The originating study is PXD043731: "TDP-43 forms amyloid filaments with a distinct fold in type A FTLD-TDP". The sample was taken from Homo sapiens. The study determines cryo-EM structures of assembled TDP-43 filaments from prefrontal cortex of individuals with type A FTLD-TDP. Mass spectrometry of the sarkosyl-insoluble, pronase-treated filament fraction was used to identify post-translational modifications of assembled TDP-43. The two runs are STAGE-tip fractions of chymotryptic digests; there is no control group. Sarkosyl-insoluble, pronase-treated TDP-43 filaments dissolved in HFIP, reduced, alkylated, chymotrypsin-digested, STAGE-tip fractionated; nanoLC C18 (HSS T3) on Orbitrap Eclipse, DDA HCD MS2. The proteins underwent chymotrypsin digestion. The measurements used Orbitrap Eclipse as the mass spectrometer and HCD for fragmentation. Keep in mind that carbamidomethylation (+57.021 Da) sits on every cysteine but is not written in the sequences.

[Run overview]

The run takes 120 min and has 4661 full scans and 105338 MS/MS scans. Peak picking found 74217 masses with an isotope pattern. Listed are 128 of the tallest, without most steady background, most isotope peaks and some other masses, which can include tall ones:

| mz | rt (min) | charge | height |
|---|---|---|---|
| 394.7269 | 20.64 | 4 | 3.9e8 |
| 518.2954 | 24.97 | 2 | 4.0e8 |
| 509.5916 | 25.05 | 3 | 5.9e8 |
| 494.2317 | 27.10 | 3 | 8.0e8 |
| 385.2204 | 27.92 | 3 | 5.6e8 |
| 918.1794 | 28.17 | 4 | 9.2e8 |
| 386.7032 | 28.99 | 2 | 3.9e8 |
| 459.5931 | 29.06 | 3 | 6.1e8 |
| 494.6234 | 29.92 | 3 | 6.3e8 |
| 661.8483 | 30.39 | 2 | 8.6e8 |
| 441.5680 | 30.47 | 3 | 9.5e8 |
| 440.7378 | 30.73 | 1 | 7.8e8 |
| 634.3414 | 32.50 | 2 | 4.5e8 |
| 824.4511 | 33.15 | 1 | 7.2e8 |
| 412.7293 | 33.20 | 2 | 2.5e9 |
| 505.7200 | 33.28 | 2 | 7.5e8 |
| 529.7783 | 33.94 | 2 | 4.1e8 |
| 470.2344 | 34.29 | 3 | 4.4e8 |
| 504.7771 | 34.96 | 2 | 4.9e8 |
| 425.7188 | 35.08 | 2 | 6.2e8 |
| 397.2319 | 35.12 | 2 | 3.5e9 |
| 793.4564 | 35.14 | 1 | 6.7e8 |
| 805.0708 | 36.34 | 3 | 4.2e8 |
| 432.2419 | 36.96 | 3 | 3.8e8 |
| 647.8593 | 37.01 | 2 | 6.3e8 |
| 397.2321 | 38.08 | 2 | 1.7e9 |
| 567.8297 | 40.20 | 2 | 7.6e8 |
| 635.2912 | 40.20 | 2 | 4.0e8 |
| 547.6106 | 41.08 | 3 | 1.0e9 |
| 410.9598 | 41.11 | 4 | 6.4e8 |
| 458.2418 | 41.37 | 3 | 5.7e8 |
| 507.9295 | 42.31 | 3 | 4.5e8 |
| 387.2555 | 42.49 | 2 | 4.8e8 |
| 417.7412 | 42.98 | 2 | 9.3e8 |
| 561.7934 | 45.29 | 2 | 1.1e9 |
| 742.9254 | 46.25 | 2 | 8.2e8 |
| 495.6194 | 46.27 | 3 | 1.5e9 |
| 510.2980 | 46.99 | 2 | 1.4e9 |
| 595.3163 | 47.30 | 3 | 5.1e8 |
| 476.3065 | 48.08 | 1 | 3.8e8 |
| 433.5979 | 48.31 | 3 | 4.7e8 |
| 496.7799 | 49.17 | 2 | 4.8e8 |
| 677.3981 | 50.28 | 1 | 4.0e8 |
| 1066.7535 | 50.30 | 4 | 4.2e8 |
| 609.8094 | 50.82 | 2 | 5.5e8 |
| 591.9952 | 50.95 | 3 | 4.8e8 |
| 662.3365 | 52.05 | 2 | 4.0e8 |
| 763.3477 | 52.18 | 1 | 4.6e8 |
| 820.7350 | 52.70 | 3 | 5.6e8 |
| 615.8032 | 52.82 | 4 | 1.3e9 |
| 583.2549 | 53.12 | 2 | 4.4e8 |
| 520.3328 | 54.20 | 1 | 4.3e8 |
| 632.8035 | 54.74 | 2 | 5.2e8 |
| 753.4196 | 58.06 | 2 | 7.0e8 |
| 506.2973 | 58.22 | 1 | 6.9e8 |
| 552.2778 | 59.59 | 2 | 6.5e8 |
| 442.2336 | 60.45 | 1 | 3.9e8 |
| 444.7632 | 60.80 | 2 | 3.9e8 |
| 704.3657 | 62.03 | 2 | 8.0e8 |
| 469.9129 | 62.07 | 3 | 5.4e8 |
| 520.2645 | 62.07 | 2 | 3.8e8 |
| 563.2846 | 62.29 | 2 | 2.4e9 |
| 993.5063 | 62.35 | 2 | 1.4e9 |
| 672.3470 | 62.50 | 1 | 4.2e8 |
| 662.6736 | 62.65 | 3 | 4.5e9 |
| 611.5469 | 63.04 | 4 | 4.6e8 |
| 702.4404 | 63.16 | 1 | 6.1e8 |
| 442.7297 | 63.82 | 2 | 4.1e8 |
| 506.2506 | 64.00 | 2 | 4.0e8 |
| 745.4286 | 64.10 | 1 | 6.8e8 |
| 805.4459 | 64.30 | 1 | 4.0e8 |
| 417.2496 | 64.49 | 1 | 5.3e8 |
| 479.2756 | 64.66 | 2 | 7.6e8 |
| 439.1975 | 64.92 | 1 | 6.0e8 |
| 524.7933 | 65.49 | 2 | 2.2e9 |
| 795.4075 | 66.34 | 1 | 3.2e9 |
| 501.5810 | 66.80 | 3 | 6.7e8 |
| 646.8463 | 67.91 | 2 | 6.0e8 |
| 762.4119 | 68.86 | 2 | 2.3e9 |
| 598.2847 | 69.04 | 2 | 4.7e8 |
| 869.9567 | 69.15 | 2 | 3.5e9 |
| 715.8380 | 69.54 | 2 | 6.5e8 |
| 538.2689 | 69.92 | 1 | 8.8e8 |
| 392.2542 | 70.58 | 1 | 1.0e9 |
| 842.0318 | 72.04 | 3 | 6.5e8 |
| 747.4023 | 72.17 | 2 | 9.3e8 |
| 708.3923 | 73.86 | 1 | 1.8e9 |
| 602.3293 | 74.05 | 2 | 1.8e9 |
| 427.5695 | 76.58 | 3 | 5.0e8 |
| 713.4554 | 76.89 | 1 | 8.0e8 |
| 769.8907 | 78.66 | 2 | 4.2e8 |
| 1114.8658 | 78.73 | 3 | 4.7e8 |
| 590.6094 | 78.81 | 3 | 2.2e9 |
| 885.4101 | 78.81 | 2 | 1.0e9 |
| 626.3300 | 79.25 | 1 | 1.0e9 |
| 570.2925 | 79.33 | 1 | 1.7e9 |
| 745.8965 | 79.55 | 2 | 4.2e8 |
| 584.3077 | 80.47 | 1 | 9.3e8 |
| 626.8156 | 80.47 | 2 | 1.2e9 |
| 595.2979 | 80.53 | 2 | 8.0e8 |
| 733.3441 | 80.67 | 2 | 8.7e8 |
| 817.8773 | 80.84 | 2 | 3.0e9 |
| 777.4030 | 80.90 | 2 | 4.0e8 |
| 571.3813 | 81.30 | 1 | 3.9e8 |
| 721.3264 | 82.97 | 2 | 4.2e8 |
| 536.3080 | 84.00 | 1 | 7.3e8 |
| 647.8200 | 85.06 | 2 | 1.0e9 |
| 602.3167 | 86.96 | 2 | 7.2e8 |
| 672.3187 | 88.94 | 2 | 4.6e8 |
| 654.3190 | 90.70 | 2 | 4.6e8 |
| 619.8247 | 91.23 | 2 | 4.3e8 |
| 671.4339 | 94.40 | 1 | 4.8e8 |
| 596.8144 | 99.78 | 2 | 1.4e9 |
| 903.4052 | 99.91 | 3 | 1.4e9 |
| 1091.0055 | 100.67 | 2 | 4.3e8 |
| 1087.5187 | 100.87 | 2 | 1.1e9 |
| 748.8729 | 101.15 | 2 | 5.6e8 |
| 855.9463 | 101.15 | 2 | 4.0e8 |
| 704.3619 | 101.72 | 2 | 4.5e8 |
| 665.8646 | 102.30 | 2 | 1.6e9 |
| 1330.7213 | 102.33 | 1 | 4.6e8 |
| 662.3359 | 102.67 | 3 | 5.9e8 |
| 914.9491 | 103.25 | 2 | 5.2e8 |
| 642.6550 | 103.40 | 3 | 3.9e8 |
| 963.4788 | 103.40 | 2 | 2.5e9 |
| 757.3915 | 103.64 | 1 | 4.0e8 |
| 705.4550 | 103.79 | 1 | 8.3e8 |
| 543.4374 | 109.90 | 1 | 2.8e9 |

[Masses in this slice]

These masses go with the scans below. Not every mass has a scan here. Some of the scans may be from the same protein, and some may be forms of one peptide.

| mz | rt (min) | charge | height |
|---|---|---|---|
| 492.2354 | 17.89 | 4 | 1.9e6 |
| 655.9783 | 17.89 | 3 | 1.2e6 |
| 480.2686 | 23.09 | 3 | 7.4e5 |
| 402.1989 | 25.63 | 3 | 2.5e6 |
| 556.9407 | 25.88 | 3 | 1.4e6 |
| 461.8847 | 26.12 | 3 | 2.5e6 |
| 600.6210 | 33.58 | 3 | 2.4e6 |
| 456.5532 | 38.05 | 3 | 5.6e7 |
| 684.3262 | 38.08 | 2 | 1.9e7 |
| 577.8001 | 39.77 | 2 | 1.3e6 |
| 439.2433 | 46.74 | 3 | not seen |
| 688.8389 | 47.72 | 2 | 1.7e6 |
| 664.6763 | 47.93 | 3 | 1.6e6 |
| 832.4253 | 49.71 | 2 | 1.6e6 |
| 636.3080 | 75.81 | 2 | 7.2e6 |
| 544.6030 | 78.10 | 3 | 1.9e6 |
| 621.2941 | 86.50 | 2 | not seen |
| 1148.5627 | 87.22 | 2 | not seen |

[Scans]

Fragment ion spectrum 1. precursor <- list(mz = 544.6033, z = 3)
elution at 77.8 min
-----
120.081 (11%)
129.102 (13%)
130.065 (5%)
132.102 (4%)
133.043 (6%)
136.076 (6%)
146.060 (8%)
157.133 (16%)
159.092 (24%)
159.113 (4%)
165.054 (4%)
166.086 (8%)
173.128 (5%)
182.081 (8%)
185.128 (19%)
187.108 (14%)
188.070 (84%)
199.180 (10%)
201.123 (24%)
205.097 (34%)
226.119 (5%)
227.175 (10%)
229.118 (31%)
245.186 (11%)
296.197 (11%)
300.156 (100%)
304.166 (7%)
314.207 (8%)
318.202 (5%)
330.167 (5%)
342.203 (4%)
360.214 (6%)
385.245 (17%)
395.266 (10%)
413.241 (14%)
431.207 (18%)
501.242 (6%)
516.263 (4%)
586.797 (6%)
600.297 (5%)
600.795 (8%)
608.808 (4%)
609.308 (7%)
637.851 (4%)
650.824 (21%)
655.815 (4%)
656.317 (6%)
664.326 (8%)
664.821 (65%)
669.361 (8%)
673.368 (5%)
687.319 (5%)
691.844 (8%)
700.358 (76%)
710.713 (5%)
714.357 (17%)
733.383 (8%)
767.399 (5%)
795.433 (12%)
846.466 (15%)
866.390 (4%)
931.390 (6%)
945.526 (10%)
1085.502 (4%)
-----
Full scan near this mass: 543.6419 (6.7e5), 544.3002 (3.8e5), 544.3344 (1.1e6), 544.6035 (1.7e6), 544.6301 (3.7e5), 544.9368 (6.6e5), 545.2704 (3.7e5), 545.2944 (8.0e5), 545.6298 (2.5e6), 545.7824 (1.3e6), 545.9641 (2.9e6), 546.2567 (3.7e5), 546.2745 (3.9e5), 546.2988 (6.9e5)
Proposed sequence: TRDQWEDRIQVW
Match confidence: firm, 99%
From: Ezrin (EZR, P15311)
Matched peaks:
664.82  b10++
205.10  y1+
159.09  immonium W
714.36  b11++
600.80  b9++
304.17  y2+
501.24  b4+
931.39  b7+
656.32  b10-H2O++ isotope
687.32  b5+
655.82  b10-H2O++

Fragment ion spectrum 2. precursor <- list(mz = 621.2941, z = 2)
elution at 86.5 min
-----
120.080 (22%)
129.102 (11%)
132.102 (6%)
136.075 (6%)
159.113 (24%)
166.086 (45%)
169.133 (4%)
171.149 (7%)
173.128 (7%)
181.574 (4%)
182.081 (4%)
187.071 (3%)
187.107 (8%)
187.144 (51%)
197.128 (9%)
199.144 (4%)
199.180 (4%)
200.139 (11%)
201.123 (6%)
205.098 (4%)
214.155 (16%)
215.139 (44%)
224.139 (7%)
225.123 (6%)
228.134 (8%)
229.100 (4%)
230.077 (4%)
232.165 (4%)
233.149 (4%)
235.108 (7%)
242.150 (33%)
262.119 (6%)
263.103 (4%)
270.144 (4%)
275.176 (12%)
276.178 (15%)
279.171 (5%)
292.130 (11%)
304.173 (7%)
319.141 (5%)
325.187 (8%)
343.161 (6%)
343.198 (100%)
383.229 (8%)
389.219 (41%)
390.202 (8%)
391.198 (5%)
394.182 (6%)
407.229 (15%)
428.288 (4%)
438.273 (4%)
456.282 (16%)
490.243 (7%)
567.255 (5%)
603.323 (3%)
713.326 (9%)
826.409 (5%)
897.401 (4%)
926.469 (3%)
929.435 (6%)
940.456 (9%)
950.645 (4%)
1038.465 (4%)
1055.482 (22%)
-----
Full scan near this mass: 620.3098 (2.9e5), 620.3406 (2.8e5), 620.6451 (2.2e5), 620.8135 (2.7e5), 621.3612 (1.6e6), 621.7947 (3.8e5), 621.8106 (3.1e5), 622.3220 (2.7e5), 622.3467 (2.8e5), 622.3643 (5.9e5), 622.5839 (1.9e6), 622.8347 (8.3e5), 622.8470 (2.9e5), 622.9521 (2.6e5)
Proposed sequence: SVDNLERDFF
Match confidence: firm, 99%
From: La-related protein 1 (LARP1, Q6PKG0)
Matched peaks:
166.09  y1+
159.11  a2+
120.08  immonium F
1055.48  y8+
940.46  y7+
713.33  y5+
187.11  b2+
343.16  int. DNL
929.44  b8+
826.41  y6+
567.26  y4-NH3+
1038.47  y8-NH3+

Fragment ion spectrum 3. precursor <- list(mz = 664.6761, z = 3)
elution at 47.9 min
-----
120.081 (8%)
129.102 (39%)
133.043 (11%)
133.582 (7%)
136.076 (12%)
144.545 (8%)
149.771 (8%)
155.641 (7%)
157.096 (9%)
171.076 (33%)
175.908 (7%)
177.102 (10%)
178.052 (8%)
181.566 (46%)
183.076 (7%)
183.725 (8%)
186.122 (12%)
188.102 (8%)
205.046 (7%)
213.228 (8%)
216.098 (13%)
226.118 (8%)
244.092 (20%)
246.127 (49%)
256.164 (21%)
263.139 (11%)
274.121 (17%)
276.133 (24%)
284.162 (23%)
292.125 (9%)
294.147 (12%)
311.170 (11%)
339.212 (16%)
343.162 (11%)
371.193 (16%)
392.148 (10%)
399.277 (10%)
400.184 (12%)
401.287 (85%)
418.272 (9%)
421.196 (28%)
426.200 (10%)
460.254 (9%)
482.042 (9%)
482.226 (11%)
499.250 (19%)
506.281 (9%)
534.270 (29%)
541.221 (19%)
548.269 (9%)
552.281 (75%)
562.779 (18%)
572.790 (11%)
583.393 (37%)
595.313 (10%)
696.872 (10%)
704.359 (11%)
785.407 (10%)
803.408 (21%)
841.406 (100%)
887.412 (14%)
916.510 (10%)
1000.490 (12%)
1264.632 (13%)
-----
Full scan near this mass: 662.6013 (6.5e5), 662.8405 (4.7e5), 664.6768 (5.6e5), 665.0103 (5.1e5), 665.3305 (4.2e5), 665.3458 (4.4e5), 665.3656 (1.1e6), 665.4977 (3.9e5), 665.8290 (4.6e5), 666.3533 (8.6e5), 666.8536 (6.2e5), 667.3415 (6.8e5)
Proposed sequence: CLSADKKCIIVEEGKEI
Match confidence: tentative, 60%
Alternative assignments: something else (tentative, 40%)
From: Destrin (DSTN, P60981), if the peptide is right
Matched peaks:
246.13  a2+
803.41  b7+
274.12  b2+
186.12  y3-H2O++
133.04  a1+
704.36  y6+
482.23  b8++
916.51  y8+
785.41  b7-H2O+
595.31  b10++
506.28  y9-H2O++

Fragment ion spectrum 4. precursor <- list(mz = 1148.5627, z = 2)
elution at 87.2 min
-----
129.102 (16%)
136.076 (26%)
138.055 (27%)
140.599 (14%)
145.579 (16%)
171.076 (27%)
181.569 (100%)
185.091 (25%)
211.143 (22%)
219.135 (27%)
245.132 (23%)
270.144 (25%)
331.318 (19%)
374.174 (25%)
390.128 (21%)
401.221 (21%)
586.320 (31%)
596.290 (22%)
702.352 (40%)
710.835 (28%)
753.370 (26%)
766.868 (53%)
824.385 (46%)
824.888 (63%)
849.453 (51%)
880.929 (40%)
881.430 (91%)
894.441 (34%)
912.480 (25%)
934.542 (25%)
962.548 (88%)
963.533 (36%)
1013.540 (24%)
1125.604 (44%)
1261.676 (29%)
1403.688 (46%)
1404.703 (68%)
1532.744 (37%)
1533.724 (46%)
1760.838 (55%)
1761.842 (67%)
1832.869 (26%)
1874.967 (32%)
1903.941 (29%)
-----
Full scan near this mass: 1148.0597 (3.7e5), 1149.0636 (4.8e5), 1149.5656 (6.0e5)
Proposed sequence: IPSPSRQPVYYDELDAASSSL selected as M+1
Match confidence: good, 90%
From: Pleckstrin homology domain-containing family A member 6 (PLEKHA6, Q9Y2H5)
Matched peaks:
881.43  b15++ isotope
962.55  b9+
1404.70  b12+ isotope
1761.84  b15+ isotope
1760.84  b15+
766.87  b13++
1403.69  b12+
1125.60  b10+
702.35  b12++
880.93  b15++
1532.74  b13+
219.14  y2+
136.08  immonium Y
934.54  a9+
211.14  b2+

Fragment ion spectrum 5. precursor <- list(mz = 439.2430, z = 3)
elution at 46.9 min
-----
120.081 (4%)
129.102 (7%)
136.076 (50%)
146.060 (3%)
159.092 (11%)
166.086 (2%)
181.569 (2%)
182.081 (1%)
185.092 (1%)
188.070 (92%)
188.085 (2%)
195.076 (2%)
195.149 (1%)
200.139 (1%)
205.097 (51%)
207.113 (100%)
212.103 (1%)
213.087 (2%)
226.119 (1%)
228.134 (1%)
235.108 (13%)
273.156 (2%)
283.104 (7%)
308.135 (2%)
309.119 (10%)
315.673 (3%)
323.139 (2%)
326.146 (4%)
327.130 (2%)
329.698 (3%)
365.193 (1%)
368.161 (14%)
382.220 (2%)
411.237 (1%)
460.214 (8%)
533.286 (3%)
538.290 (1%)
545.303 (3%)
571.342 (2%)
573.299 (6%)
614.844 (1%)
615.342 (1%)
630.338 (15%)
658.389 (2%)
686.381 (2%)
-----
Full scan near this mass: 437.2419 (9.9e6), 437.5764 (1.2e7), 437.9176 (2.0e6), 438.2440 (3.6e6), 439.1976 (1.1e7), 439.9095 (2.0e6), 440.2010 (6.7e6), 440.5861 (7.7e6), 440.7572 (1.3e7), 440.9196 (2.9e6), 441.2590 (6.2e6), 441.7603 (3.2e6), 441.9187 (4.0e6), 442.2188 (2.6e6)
Proposed sequence: SSERLIPQRVM
Match confidence: good, 90%
From: Ezrin (EZR, P15311)
Matched peaks:
630.34  y5+
460.21  b4+
573.30  b5+
315.67  y5++
545.30  a5+
533.29  y4+
658.39  a6+
686.38  b6+
615.34  y10++ isotope
614.84  y10++

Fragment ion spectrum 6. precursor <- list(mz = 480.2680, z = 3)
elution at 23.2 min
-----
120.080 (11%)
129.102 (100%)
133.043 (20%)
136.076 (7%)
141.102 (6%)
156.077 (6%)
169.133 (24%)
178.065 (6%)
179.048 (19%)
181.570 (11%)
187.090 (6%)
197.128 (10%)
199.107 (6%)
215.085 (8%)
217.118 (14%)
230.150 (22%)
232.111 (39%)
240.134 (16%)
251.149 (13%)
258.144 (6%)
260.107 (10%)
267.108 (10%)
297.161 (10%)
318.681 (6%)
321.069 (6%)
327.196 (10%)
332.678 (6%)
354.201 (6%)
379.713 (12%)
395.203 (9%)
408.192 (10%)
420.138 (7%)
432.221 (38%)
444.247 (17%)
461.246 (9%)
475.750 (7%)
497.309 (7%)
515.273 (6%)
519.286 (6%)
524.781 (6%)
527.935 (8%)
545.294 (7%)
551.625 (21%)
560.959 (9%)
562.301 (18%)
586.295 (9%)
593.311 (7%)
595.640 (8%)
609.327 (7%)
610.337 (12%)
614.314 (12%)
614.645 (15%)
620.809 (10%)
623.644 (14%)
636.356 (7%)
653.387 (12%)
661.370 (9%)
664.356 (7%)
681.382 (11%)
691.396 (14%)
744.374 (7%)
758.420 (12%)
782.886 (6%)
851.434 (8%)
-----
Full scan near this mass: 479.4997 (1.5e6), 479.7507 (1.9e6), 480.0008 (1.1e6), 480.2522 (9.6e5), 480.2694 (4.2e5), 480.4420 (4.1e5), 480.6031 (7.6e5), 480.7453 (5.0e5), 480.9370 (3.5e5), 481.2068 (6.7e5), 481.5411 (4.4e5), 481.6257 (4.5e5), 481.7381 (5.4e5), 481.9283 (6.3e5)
Proposed sequence: KRNPNAPVTKAGW
Match confidence: good, 90%
From: Pleckstrin homology domain-containing family A member 6 (PLEKHA6, Q9Y2H5)
Matched peaks:
562.30  y5+
379.71  y7++
610.34  b5+
758.42  y7+
653.39  a6+
681.38  b6+
297.16  b5-NH3++
661.37  y6+
461.25  y4+
664.36  b6-NH3+
593.31  b5-NH3+
332.68  b6-NH3++

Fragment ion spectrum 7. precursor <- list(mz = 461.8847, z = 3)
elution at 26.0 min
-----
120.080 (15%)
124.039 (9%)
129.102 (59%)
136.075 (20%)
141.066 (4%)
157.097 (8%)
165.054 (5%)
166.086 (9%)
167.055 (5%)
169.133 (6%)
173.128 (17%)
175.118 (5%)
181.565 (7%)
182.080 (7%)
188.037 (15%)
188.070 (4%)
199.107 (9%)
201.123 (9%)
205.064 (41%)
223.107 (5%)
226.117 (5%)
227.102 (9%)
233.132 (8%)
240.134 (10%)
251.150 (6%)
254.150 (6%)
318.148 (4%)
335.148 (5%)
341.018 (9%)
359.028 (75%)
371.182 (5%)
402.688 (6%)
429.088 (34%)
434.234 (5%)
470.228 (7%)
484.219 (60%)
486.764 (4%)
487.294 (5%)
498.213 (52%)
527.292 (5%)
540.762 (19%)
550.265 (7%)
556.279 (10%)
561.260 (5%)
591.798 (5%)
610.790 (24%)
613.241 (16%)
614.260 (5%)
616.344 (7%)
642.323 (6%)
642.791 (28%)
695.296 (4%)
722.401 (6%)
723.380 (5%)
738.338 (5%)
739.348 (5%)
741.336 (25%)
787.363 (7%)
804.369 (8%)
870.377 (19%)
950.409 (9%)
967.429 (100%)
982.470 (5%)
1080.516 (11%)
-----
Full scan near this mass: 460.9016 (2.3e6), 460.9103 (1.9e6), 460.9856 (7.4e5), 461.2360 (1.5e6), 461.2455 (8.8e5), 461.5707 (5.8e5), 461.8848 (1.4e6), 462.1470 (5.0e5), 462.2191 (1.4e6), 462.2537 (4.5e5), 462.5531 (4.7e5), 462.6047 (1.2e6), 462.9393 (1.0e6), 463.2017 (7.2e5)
Proposed sequence: VGM(ox)LPEKDCRY
Match confidence: firm, 99%
From: Destrin (DSTN, P60981)
Matched peaks:
967.43  y7+
484.22  y7++
129.10  a2+
498.21  y3+
205.06  int. GM(ox)
642.79  y10++
741.34  y5+
610.79  y10-CH4SO++
136.08  immonium Y
540.76  y8++
870.38  y6+
613.24  y4+
1080.52  y8+
240.13  b3-CH4SO+
227.10  int. PE
950.41  y7-NH3+
199.11  int. PE-CO
157.10  b2+
182.08  y1+
470.23  int. PEKD
982.47  b9-CH4SO+
318.15  int. GM(ox)L

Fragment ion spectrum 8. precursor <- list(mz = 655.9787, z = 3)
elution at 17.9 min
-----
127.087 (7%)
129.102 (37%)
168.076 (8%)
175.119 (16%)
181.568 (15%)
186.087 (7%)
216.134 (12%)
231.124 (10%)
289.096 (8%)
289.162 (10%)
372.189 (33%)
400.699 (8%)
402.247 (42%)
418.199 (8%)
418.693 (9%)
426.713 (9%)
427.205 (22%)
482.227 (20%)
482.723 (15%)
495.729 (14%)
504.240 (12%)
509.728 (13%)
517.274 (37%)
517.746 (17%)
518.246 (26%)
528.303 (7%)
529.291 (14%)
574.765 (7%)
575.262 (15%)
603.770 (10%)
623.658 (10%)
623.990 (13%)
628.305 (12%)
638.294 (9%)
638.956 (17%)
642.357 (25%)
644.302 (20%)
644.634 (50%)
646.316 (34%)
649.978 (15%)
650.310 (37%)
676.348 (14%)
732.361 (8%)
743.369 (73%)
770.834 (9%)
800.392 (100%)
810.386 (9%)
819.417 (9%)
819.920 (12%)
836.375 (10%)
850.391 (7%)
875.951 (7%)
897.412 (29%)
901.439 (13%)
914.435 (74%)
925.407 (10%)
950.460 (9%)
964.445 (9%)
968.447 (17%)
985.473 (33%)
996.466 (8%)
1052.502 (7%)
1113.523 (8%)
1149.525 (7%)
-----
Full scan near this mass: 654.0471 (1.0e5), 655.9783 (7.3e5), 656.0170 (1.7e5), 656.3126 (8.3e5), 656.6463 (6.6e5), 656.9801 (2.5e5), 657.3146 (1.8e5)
Proposed sequence: QGIKHECQANGPEDLNR
Match confidence: firm, 99%
From: Destrin (DSTN, P60981)
Matched peaks:
800.39  y7+
914.44  y8+
743.37  y6+
402.25  y3+
517.27  y4+
650.31  precursor-NH3+++
646.32  y5+
985.47  y9+
372.19  y6++
897.41  y8-NH3+
427.21  b7++
482.23  b8-H2O++
968.45  y9-NH3+
517.75  b9-H2O++
175.12  y1+
482.72  b8-NH3++
575.26  b10-NH3++
649.98  precursor-H2O+++
676.35  b6-NH3+
628.31  y5-H2O+
289.16  y2+
836.38  b7-NH3+
603.77  b11-NH3++
418.69  b7-NH3++
168.08  b2-H2O+
418.20  b7-H2O++
289.10  int. CQ
400.70  y7++
1113.52  y10+
574.77  b10-H2O++
186.09  b2+
1052.50  b9+

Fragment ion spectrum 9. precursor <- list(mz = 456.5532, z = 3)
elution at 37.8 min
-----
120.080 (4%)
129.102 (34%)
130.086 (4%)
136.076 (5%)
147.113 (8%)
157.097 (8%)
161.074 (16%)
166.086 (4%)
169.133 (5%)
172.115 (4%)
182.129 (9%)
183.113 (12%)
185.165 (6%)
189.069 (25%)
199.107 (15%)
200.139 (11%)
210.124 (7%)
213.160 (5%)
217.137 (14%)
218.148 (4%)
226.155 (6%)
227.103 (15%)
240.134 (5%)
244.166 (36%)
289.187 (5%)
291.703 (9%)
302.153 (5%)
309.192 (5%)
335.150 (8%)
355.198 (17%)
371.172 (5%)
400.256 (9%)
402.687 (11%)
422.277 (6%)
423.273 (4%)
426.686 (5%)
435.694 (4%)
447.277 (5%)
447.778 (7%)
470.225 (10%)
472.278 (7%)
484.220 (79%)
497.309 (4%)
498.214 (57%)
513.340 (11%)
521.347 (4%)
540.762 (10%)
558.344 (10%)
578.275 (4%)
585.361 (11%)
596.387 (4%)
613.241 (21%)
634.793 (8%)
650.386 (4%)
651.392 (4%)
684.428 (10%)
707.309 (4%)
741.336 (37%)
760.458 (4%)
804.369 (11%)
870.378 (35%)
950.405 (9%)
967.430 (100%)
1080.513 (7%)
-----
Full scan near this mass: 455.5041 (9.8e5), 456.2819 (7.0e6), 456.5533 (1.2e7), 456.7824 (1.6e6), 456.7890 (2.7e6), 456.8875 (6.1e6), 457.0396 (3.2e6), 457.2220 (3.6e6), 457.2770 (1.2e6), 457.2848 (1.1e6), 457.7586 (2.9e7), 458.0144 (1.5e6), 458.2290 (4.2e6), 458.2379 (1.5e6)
Relative to scan 7, this peptide measures about 15.99 Da lighter. Shared peaks include scan 7's y3+, y4+, y5+, y6+, y7+, y7++, y8+ and y8++. Shifted by that mass, divided by the ion's charge: scan 7's y10++ to 634.79.
Proposed sequence: VGMLPEKDCRY
Match confidence: firm, 99%
From: Destrin (DSTN, P60981)
Matched peaks:
967.43  y7+
484.22  y7++
498.21  y3+
741.34  y5+
870.38  y6+
129.10  a2+
189.07  int. GM
613.24  y4+
355.20  int. PEK
161.07  int. GM-CO
227.10  int. PE
199.11  int. PE-CO
540.76  y8++
470.23  int. PEKD
950.41  y7-NH3+
634.79  y10++
157.10  b2+
1080.51  y8+
302.15  int. GML
426.69  y6-H2O++
136.08  immonium Y
371.17  y5++
435.69  y6++

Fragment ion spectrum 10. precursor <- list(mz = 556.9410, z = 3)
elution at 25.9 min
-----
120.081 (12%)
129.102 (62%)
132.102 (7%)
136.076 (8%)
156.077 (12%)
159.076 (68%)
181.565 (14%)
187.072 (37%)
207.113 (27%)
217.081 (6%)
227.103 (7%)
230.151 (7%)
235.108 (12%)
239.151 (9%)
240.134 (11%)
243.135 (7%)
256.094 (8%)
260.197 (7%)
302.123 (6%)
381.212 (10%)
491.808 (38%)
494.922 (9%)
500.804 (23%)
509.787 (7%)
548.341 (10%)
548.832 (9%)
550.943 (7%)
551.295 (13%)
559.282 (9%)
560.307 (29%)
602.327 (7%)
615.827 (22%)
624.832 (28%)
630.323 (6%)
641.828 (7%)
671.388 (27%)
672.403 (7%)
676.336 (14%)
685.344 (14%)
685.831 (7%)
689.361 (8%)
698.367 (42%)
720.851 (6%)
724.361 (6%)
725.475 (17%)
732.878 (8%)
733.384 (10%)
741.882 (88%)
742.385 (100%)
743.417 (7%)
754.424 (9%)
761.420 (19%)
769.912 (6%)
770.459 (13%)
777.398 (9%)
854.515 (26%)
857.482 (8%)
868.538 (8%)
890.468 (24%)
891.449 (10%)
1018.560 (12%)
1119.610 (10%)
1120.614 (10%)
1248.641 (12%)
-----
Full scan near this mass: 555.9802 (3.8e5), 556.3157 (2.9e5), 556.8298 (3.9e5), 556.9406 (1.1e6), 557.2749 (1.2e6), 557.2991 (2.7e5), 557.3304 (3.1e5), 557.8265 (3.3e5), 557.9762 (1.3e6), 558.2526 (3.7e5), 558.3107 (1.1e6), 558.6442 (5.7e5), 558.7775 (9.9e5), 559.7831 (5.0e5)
Proposed sequence: DASFETKESRKEEL
Match confidence: firm, 99%
From: Destrin (DSTN, P60981)
Matched peaks:
742.39  y12++ isotope
741.88  y12++
159.08  a2+
698.37  y11++
187.07  b2+
560.31  y9++
624.83  y10++
207.11  int. SF-CO
890.47  y7+
615.83  y10-H2O++
761.42  y6+
551.30  y9-H2O++
120.08  immonium F
1018.56  y8+
235.11  int. SF
1248.64  y10+
1120.61  y9+ isotope
381.21  y6++
1119.61  y9+
733.38  y12-H2O++ isotope
777.40  y13++
494.92  y12+++
256.09  b3-H2O+
689.36  y11-H2O++
732.88  y12-H2O++
230.15  int. TK
550.94  precursor-H2O+++
243.14  y2-H2O+
743.42  y6-H2O+
509.79  y8++
132.10  y1+

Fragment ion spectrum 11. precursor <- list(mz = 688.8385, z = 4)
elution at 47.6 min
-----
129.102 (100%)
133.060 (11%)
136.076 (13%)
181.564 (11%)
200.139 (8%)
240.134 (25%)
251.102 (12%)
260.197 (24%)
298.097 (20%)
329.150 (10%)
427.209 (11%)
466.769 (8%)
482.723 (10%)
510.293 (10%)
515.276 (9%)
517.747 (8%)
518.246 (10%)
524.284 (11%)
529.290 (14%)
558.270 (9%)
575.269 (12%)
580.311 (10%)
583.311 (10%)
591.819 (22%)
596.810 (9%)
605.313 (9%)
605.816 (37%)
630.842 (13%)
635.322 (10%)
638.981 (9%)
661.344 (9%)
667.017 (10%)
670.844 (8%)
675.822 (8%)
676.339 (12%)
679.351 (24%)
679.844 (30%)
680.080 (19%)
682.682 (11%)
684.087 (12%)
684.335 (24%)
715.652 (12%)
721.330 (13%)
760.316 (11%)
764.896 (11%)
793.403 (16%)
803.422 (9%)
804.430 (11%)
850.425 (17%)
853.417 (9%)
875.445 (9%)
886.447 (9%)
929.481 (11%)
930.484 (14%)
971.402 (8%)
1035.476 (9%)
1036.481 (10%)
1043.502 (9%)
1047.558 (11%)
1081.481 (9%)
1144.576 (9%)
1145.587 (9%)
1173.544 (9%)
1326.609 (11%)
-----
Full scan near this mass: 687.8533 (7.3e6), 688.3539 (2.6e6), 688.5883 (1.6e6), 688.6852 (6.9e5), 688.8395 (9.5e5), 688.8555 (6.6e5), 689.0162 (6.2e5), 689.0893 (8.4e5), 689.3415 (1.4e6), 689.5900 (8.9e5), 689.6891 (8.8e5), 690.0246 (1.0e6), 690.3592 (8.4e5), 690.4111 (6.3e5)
Proposed sequence: QGIKHECQANGPEDLNRACIAEKL selected as M+1
Match confidence: good, 90%
From: Destrin (DSTN, P60981)
Matched peaks:
260.20  y2+
684.34  precursor-NH3++++
850.43  y15++
793.40  y14++
684.09  precursor-H2O++++
676.34  b6-NH3+
764.90  y13++
804.43  y7+
482.72  b8-NH3++
518.25  b9-H2O++ isotope
1036.48  b9-NH3+ isotope
1035.48  b9-NH3+
1081.48  b19-NH3++
1173.54  b21-NH3++
517.75  b9-H2O++

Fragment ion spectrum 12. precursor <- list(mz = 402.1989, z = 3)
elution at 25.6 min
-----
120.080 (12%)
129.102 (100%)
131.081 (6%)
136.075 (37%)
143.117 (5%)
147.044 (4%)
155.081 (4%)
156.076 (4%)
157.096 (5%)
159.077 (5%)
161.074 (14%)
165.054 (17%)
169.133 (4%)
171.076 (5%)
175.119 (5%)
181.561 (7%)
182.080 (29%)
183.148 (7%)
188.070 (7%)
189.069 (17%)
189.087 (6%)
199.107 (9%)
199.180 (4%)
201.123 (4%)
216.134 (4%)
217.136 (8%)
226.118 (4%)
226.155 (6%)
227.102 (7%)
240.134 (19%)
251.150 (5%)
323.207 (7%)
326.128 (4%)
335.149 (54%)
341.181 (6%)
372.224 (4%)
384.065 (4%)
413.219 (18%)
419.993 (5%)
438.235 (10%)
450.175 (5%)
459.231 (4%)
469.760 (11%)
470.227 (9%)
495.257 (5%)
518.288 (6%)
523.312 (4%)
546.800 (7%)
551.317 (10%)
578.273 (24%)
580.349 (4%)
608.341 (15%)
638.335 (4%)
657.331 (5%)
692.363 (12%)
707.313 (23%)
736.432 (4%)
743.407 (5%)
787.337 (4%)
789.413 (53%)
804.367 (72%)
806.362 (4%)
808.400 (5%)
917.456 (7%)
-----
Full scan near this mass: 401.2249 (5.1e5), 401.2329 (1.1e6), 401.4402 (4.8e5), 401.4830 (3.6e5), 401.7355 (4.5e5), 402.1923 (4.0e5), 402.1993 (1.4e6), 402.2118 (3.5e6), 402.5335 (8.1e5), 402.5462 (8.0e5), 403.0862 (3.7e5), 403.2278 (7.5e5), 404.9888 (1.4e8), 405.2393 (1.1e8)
Against scan 9, the neutral mass is about 163.06 Da lighter. Recurring here: scan 9's b2+. Moved by the same mass: scan 9's y3+ to 335.15 (y2+ here), y4+ to 450.18 (y3+ here), y5+ to 578.27 (y4+ here), y6+ to 707.31 (y5+ here), y7+ to 804.37 (y6+ here).
Proposed sequence: VGMLPEKDCR
Match confidence: firm, 99%
From: Destrin (DSTN, P60981)
Matched peaks:
129.10  a2+
804.37  y6+
335.15  y2+
578.27  y4+
707.31  y5+
470.23  int. PEKD
917.46  y7+
175.12  y1+
450.18  y3+
157.10  b2+
787.34  y6-NH3+
459.23  y7++

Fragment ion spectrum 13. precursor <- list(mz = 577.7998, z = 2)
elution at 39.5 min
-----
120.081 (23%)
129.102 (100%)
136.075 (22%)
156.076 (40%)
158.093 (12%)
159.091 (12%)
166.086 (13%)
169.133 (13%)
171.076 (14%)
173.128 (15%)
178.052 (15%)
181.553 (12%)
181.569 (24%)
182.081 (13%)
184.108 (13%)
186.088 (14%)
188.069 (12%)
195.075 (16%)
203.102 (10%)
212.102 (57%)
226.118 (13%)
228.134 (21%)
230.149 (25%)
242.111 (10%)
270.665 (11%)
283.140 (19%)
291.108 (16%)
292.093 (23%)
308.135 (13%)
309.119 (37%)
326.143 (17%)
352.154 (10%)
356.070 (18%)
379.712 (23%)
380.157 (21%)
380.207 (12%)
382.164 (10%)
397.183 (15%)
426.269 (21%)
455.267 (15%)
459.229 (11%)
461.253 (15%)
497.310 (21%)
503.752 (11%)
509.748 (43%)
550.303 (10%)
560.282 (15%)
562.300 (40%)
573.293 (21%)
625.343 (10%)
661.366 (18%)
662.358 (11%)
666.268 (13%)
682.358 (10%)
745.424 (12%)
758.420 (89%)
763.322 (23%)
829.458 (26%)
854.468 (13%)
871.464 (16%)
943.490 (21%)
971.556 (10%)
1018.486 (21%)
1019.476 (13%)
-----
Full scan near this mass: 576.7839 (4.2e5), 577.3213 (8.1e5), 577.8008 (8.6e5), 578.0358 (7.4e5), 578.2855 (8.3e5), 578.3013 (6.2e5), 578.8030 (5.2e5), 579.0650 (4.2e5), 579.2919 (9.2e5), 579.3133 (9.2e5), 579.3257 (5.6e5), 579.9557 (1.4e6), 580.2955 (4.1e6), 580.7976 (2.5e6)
Relative to scan 6, this peptide measures about 284.20 Da lighter. Recurring here: scan 6's y4+, y5+, y6+, y7+ and y7++. Shifted by that mass: that scan's b5+ to 326.14 (b3+ here), b6+ to 397.18 (b4+ here).
Proposed sequence: NPNAPVTKAGW
Match confidence: firm, 99%
From: Pleckstrin homology domain-containing family A member 6 (PLEKHA6, Q9Y2H5)
Matched peaks:
758.42  y7+
212.10  b2+
562.30  y5+
309.12  b3-NH3+
829.46  y8+
379.71  y7++
380.16  b4-NH3+
943.49  y9+
497.31  int. PVTKA
426.27  int. PVTK
283.14  int. PNA
661.37  y6+
326.14  b3+
195.08  b2-NH3+
397.18  b4+
461.25  y4+
308.14  b3-H2O+
184.11  a2+
159.09  immonium W

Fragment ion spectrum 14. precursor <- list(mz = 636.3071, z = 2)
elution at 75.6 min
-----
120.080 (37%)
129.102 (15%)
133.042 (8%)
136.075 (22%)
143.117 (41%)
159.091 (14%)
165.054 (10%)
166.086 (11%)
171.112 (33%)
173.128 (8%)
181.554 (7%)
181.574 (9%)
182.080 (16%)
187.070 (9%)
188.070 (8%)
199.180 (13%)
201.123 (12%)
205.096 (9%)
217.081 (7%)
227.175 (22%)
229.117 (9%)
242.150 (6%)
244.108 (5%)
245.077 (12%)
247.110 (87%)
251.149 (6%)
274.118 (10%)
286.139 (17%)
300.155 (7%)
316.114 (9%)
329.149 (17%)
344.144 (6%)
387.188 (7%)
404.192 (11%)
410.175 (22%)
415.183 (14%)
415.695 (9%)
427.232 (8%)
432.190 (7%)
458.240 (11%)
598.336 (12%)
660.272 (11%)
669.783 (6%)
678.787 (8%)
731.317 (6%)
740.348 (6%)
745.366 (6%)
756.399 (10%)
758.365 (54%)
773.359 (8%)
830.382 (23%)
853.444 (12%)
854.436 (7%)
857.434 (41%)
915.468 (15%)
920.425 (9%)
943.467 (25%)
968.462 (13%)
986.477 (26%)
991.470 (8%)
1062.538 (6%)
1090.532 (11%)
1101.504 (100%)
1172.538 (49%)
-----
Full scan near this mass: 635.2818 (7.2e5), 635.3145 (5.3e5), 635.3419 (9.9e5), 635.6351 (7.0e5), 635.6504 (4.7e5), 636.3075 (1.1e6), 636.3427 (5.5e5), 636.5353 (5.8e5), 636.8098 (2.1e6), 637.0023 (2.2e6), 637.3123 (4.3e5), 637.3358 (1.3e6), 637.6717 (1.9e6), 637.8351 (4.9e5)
Proposed sequence: VADEVCRIFY
Match confidence: firm, 99%
From: Destrin (DSTN, P60981)
Matched peaks:
1101.50  y8+
758.37  y5+
1172.54  y9+
857.43  y6+
143.12  a2+
120.08  immonium F
171.11  b2+
986.48  y7+
943.47  b8+
830.38  b7+
136.08  immonium Y
286.14  b3+
329.15  y2+
182.08  y1+
915.47  a8+
415.18  b4+
968.46  y7-H2O+
201.12  int. EV-CO
245.08  int. DE
598.34  y4+
1090.53  b9+
316.11  int. ADE
415.70  b7++
229.12  int. EV
187.07  int. AD
133.04  immonium C(cam)
387.19  a4+
217.08  int. DE-CO
344.14  int. DEV
1062.54  a9+

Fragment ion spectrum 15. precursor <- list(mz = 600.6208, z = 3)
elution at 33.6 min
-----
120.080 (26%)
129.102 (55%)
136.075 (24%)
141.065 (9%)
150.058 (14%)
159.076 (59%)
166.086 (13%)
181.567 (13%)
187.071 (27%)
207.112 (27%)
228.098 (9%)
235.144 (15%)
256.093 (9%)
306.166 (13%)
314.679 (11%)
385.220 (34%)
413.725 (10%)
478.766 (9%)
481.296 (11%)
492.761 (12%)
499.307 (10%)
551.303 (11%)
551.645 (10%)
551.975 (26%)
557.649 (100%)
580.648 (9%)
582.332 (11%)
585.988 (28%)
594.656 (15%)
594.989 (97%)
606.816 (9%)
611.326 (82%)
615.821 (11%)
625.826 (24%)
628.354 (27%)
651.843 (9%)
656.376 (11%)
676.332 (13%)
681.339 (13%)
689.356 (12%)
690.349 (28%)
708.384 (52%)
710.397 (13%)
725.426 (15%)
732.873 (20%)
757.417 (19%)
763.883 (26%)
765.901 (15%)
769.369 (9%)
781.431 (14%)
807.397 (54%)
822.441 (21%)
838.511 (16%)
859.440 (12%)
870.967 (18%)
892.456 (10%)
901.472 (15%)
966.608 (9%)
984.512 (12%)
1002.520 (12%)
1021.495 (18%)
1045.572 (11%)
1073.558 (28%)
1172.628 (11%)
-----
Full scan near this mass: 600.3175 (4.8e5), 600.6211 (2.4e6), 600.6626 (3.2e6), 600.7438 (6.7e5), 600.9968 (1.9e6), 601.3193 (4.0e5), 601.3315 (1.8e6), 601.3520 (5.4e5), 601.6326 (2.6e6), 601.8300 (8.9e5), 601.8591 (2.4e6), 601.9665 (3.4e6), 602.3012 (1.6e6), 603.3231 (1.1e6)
Relative to scan 10, this peptide measures about 131.04 Da heavier. The peaks in common include scan 10's b2+. Shifted by that mass, divided by the ion's charge: that scan's y6+ to 892.46 (y7+ here), y7+ to 1021.50 (y8+ here), y9++ to 625.83 (y10++ here), y10++ to 690.35 (y11++ here), y11++ to 763.88 (y12++ here).
Proposed sequence: DASFETKESRKEELM
Match confidence: firm, 99%
From: Destrin (DSTN, P60981)
Matched peaks:
159.08  a2+
807.40  y13++
690.35  y11++
187.07  b2+
120.08  immonium F
763.88  y12++
625.83  y10++
1021.50  y8+
150.06  y1+
681.34  y11-H2O++
892.46  y7+
769.37  b13++
256.09  b3-H2O+

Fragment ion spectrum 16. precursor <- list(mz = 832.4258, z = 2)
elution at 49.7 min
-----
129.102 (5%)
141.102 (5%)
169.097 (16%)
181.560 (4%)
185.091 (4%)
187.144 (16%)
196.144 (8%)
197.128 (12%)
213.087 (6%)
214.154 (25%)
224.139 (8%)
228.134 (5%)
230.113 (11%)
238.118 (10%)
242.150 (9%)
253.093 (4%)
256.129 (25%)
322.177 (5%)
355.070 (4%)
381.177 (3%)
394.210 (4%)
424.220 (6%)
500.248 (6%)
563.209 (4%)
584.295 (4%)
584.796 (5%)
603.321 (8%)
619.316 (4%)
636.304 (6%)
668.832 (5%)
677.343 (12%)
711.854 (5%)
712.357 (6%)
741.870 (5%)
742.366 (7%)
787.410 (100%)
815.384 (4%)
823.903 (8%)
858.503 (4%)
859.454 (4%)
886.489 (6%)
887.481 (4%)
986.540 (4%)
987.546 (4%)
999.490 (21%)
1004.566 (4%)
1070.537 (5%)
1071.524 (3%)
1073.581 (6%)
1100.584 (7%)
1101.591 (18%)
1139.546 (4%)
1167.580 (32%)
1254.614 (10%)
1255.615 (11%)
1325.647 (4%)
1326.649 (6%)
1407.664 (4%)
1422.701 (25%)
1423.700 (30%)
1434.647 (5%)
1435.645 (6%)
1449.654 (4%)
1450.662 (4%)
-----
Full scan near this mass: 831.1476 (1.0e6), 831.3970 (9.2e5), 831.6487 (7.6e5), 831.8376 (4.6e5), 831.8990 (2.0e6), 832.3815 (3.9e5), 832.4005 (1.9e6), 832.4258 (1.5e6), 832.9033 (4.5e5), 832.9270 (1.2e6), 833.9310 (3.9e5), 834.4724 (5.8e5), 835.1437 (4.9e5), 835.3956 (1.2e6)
Proposed sequence: QLPASPAPDPSPRPAY
Match confidence: firm, 99%
From: Pleckstrin homology domain-containing family A member 6 (PLEKHA6, Q9Y2H5)
Matched peaks:
787.41  y7+
1167.58  y11+
1423.70  y14+ isotope
1422.70  y14+
256.13  int. PAS
214.15  a2+
999.49  y9+
169.10  int. PA
1255.62  y12+ isotope
1254.61  y12+
238.12  int. PAS-H2O
242.15  b2+
224.14  b2-H2O+
603.32  y5+
424.22  int. PASPA
712.36  y14++ isotope
213.09  int. PD
500.25  y9++
1326.65  y13+ isotope
711.85  y14++
141.10  int. PA-CO
584.80  y11++ isotope
322.18  b3-NH3+
1325.65  y13+
185.09  int. SP
584.30  y11++
381.18  int. PAPD

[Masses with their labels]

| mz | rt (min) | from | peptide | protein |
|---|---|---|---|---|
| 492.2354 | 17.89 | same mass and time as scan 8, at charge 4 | QGIKHECQANGPEDLNR | DSTN |
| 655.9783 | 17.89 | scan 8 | QGIKHECQANGPEDLNR | DSTN |
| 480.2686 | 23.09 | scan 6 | KRNPNAPVTKAGW | PLEKHA6 |
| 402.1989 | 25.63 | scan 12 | VGMLPEKDCR | DSTN |
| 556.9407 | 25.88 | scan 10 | DASFETKESRKEEL | DSTN |
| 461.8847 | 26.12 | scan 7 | VGM(ox)LPEKDCRY | DSTN |
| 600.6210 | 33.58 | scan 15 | DASFETKESRKEELM | DSTN |
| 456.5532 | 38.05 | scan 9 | VGMLPEKDCRY | DSTN |
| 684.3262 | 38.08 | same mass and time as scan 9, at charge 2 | VGMLPEKDCRY | DSTN |
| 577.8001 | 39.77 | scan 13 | NPNAPVTKAGW | PLEKHA6 |
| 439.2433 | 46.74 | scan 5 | SSERLIPQRVM | EZR |
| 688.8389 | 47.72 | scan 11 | QGIKHECQANGPEDLNRACIAEKL selected as M+1 | DSTN |
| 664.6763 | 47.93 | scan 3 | CLSADKKCIIVEEGKEI (uncertain) | DSTN, if the peptide is right |
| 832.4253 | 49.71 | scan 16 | QLPASPAPDPSPRPAY | PLEKHA6 |
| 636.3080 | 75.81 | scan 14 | VADEVCRIFY | DSTN |
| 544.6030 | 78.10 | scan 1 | TRDQWEDRIQVW | EZR |
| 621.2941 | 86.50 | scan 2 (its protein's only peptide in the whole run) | SVDNLERDFF | LARP1 (rests on one peptide) |
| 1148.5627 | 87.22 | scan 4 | IPSPSRQPVYYDELDAASSSL selected as M+1 | PLEKHA6 |

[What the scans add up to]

- Scans 1 and 5: 2 peptides of Ezrin (EZR, P15311). These scans cover residues 148-158 and 164-175 of its 586 residues.
- Scans 4, 6, 13 and 16: 4 peptides of Pleckstrin homology domain-containing family A member 6 (PLEKHA6, Q9Y2H5). These scans cover residues 53-65, 424-444 and 844-859 of its 1048 residues.
- Scans 7, 8, 9, 10, 11, 12, 14 and 15: 7 peptides of Destrin (DSTN, P60981). These scans cover residues 7-16, 72-82, 86-100 and 129-152 of its 165 residues. Scan 3 may belong here too.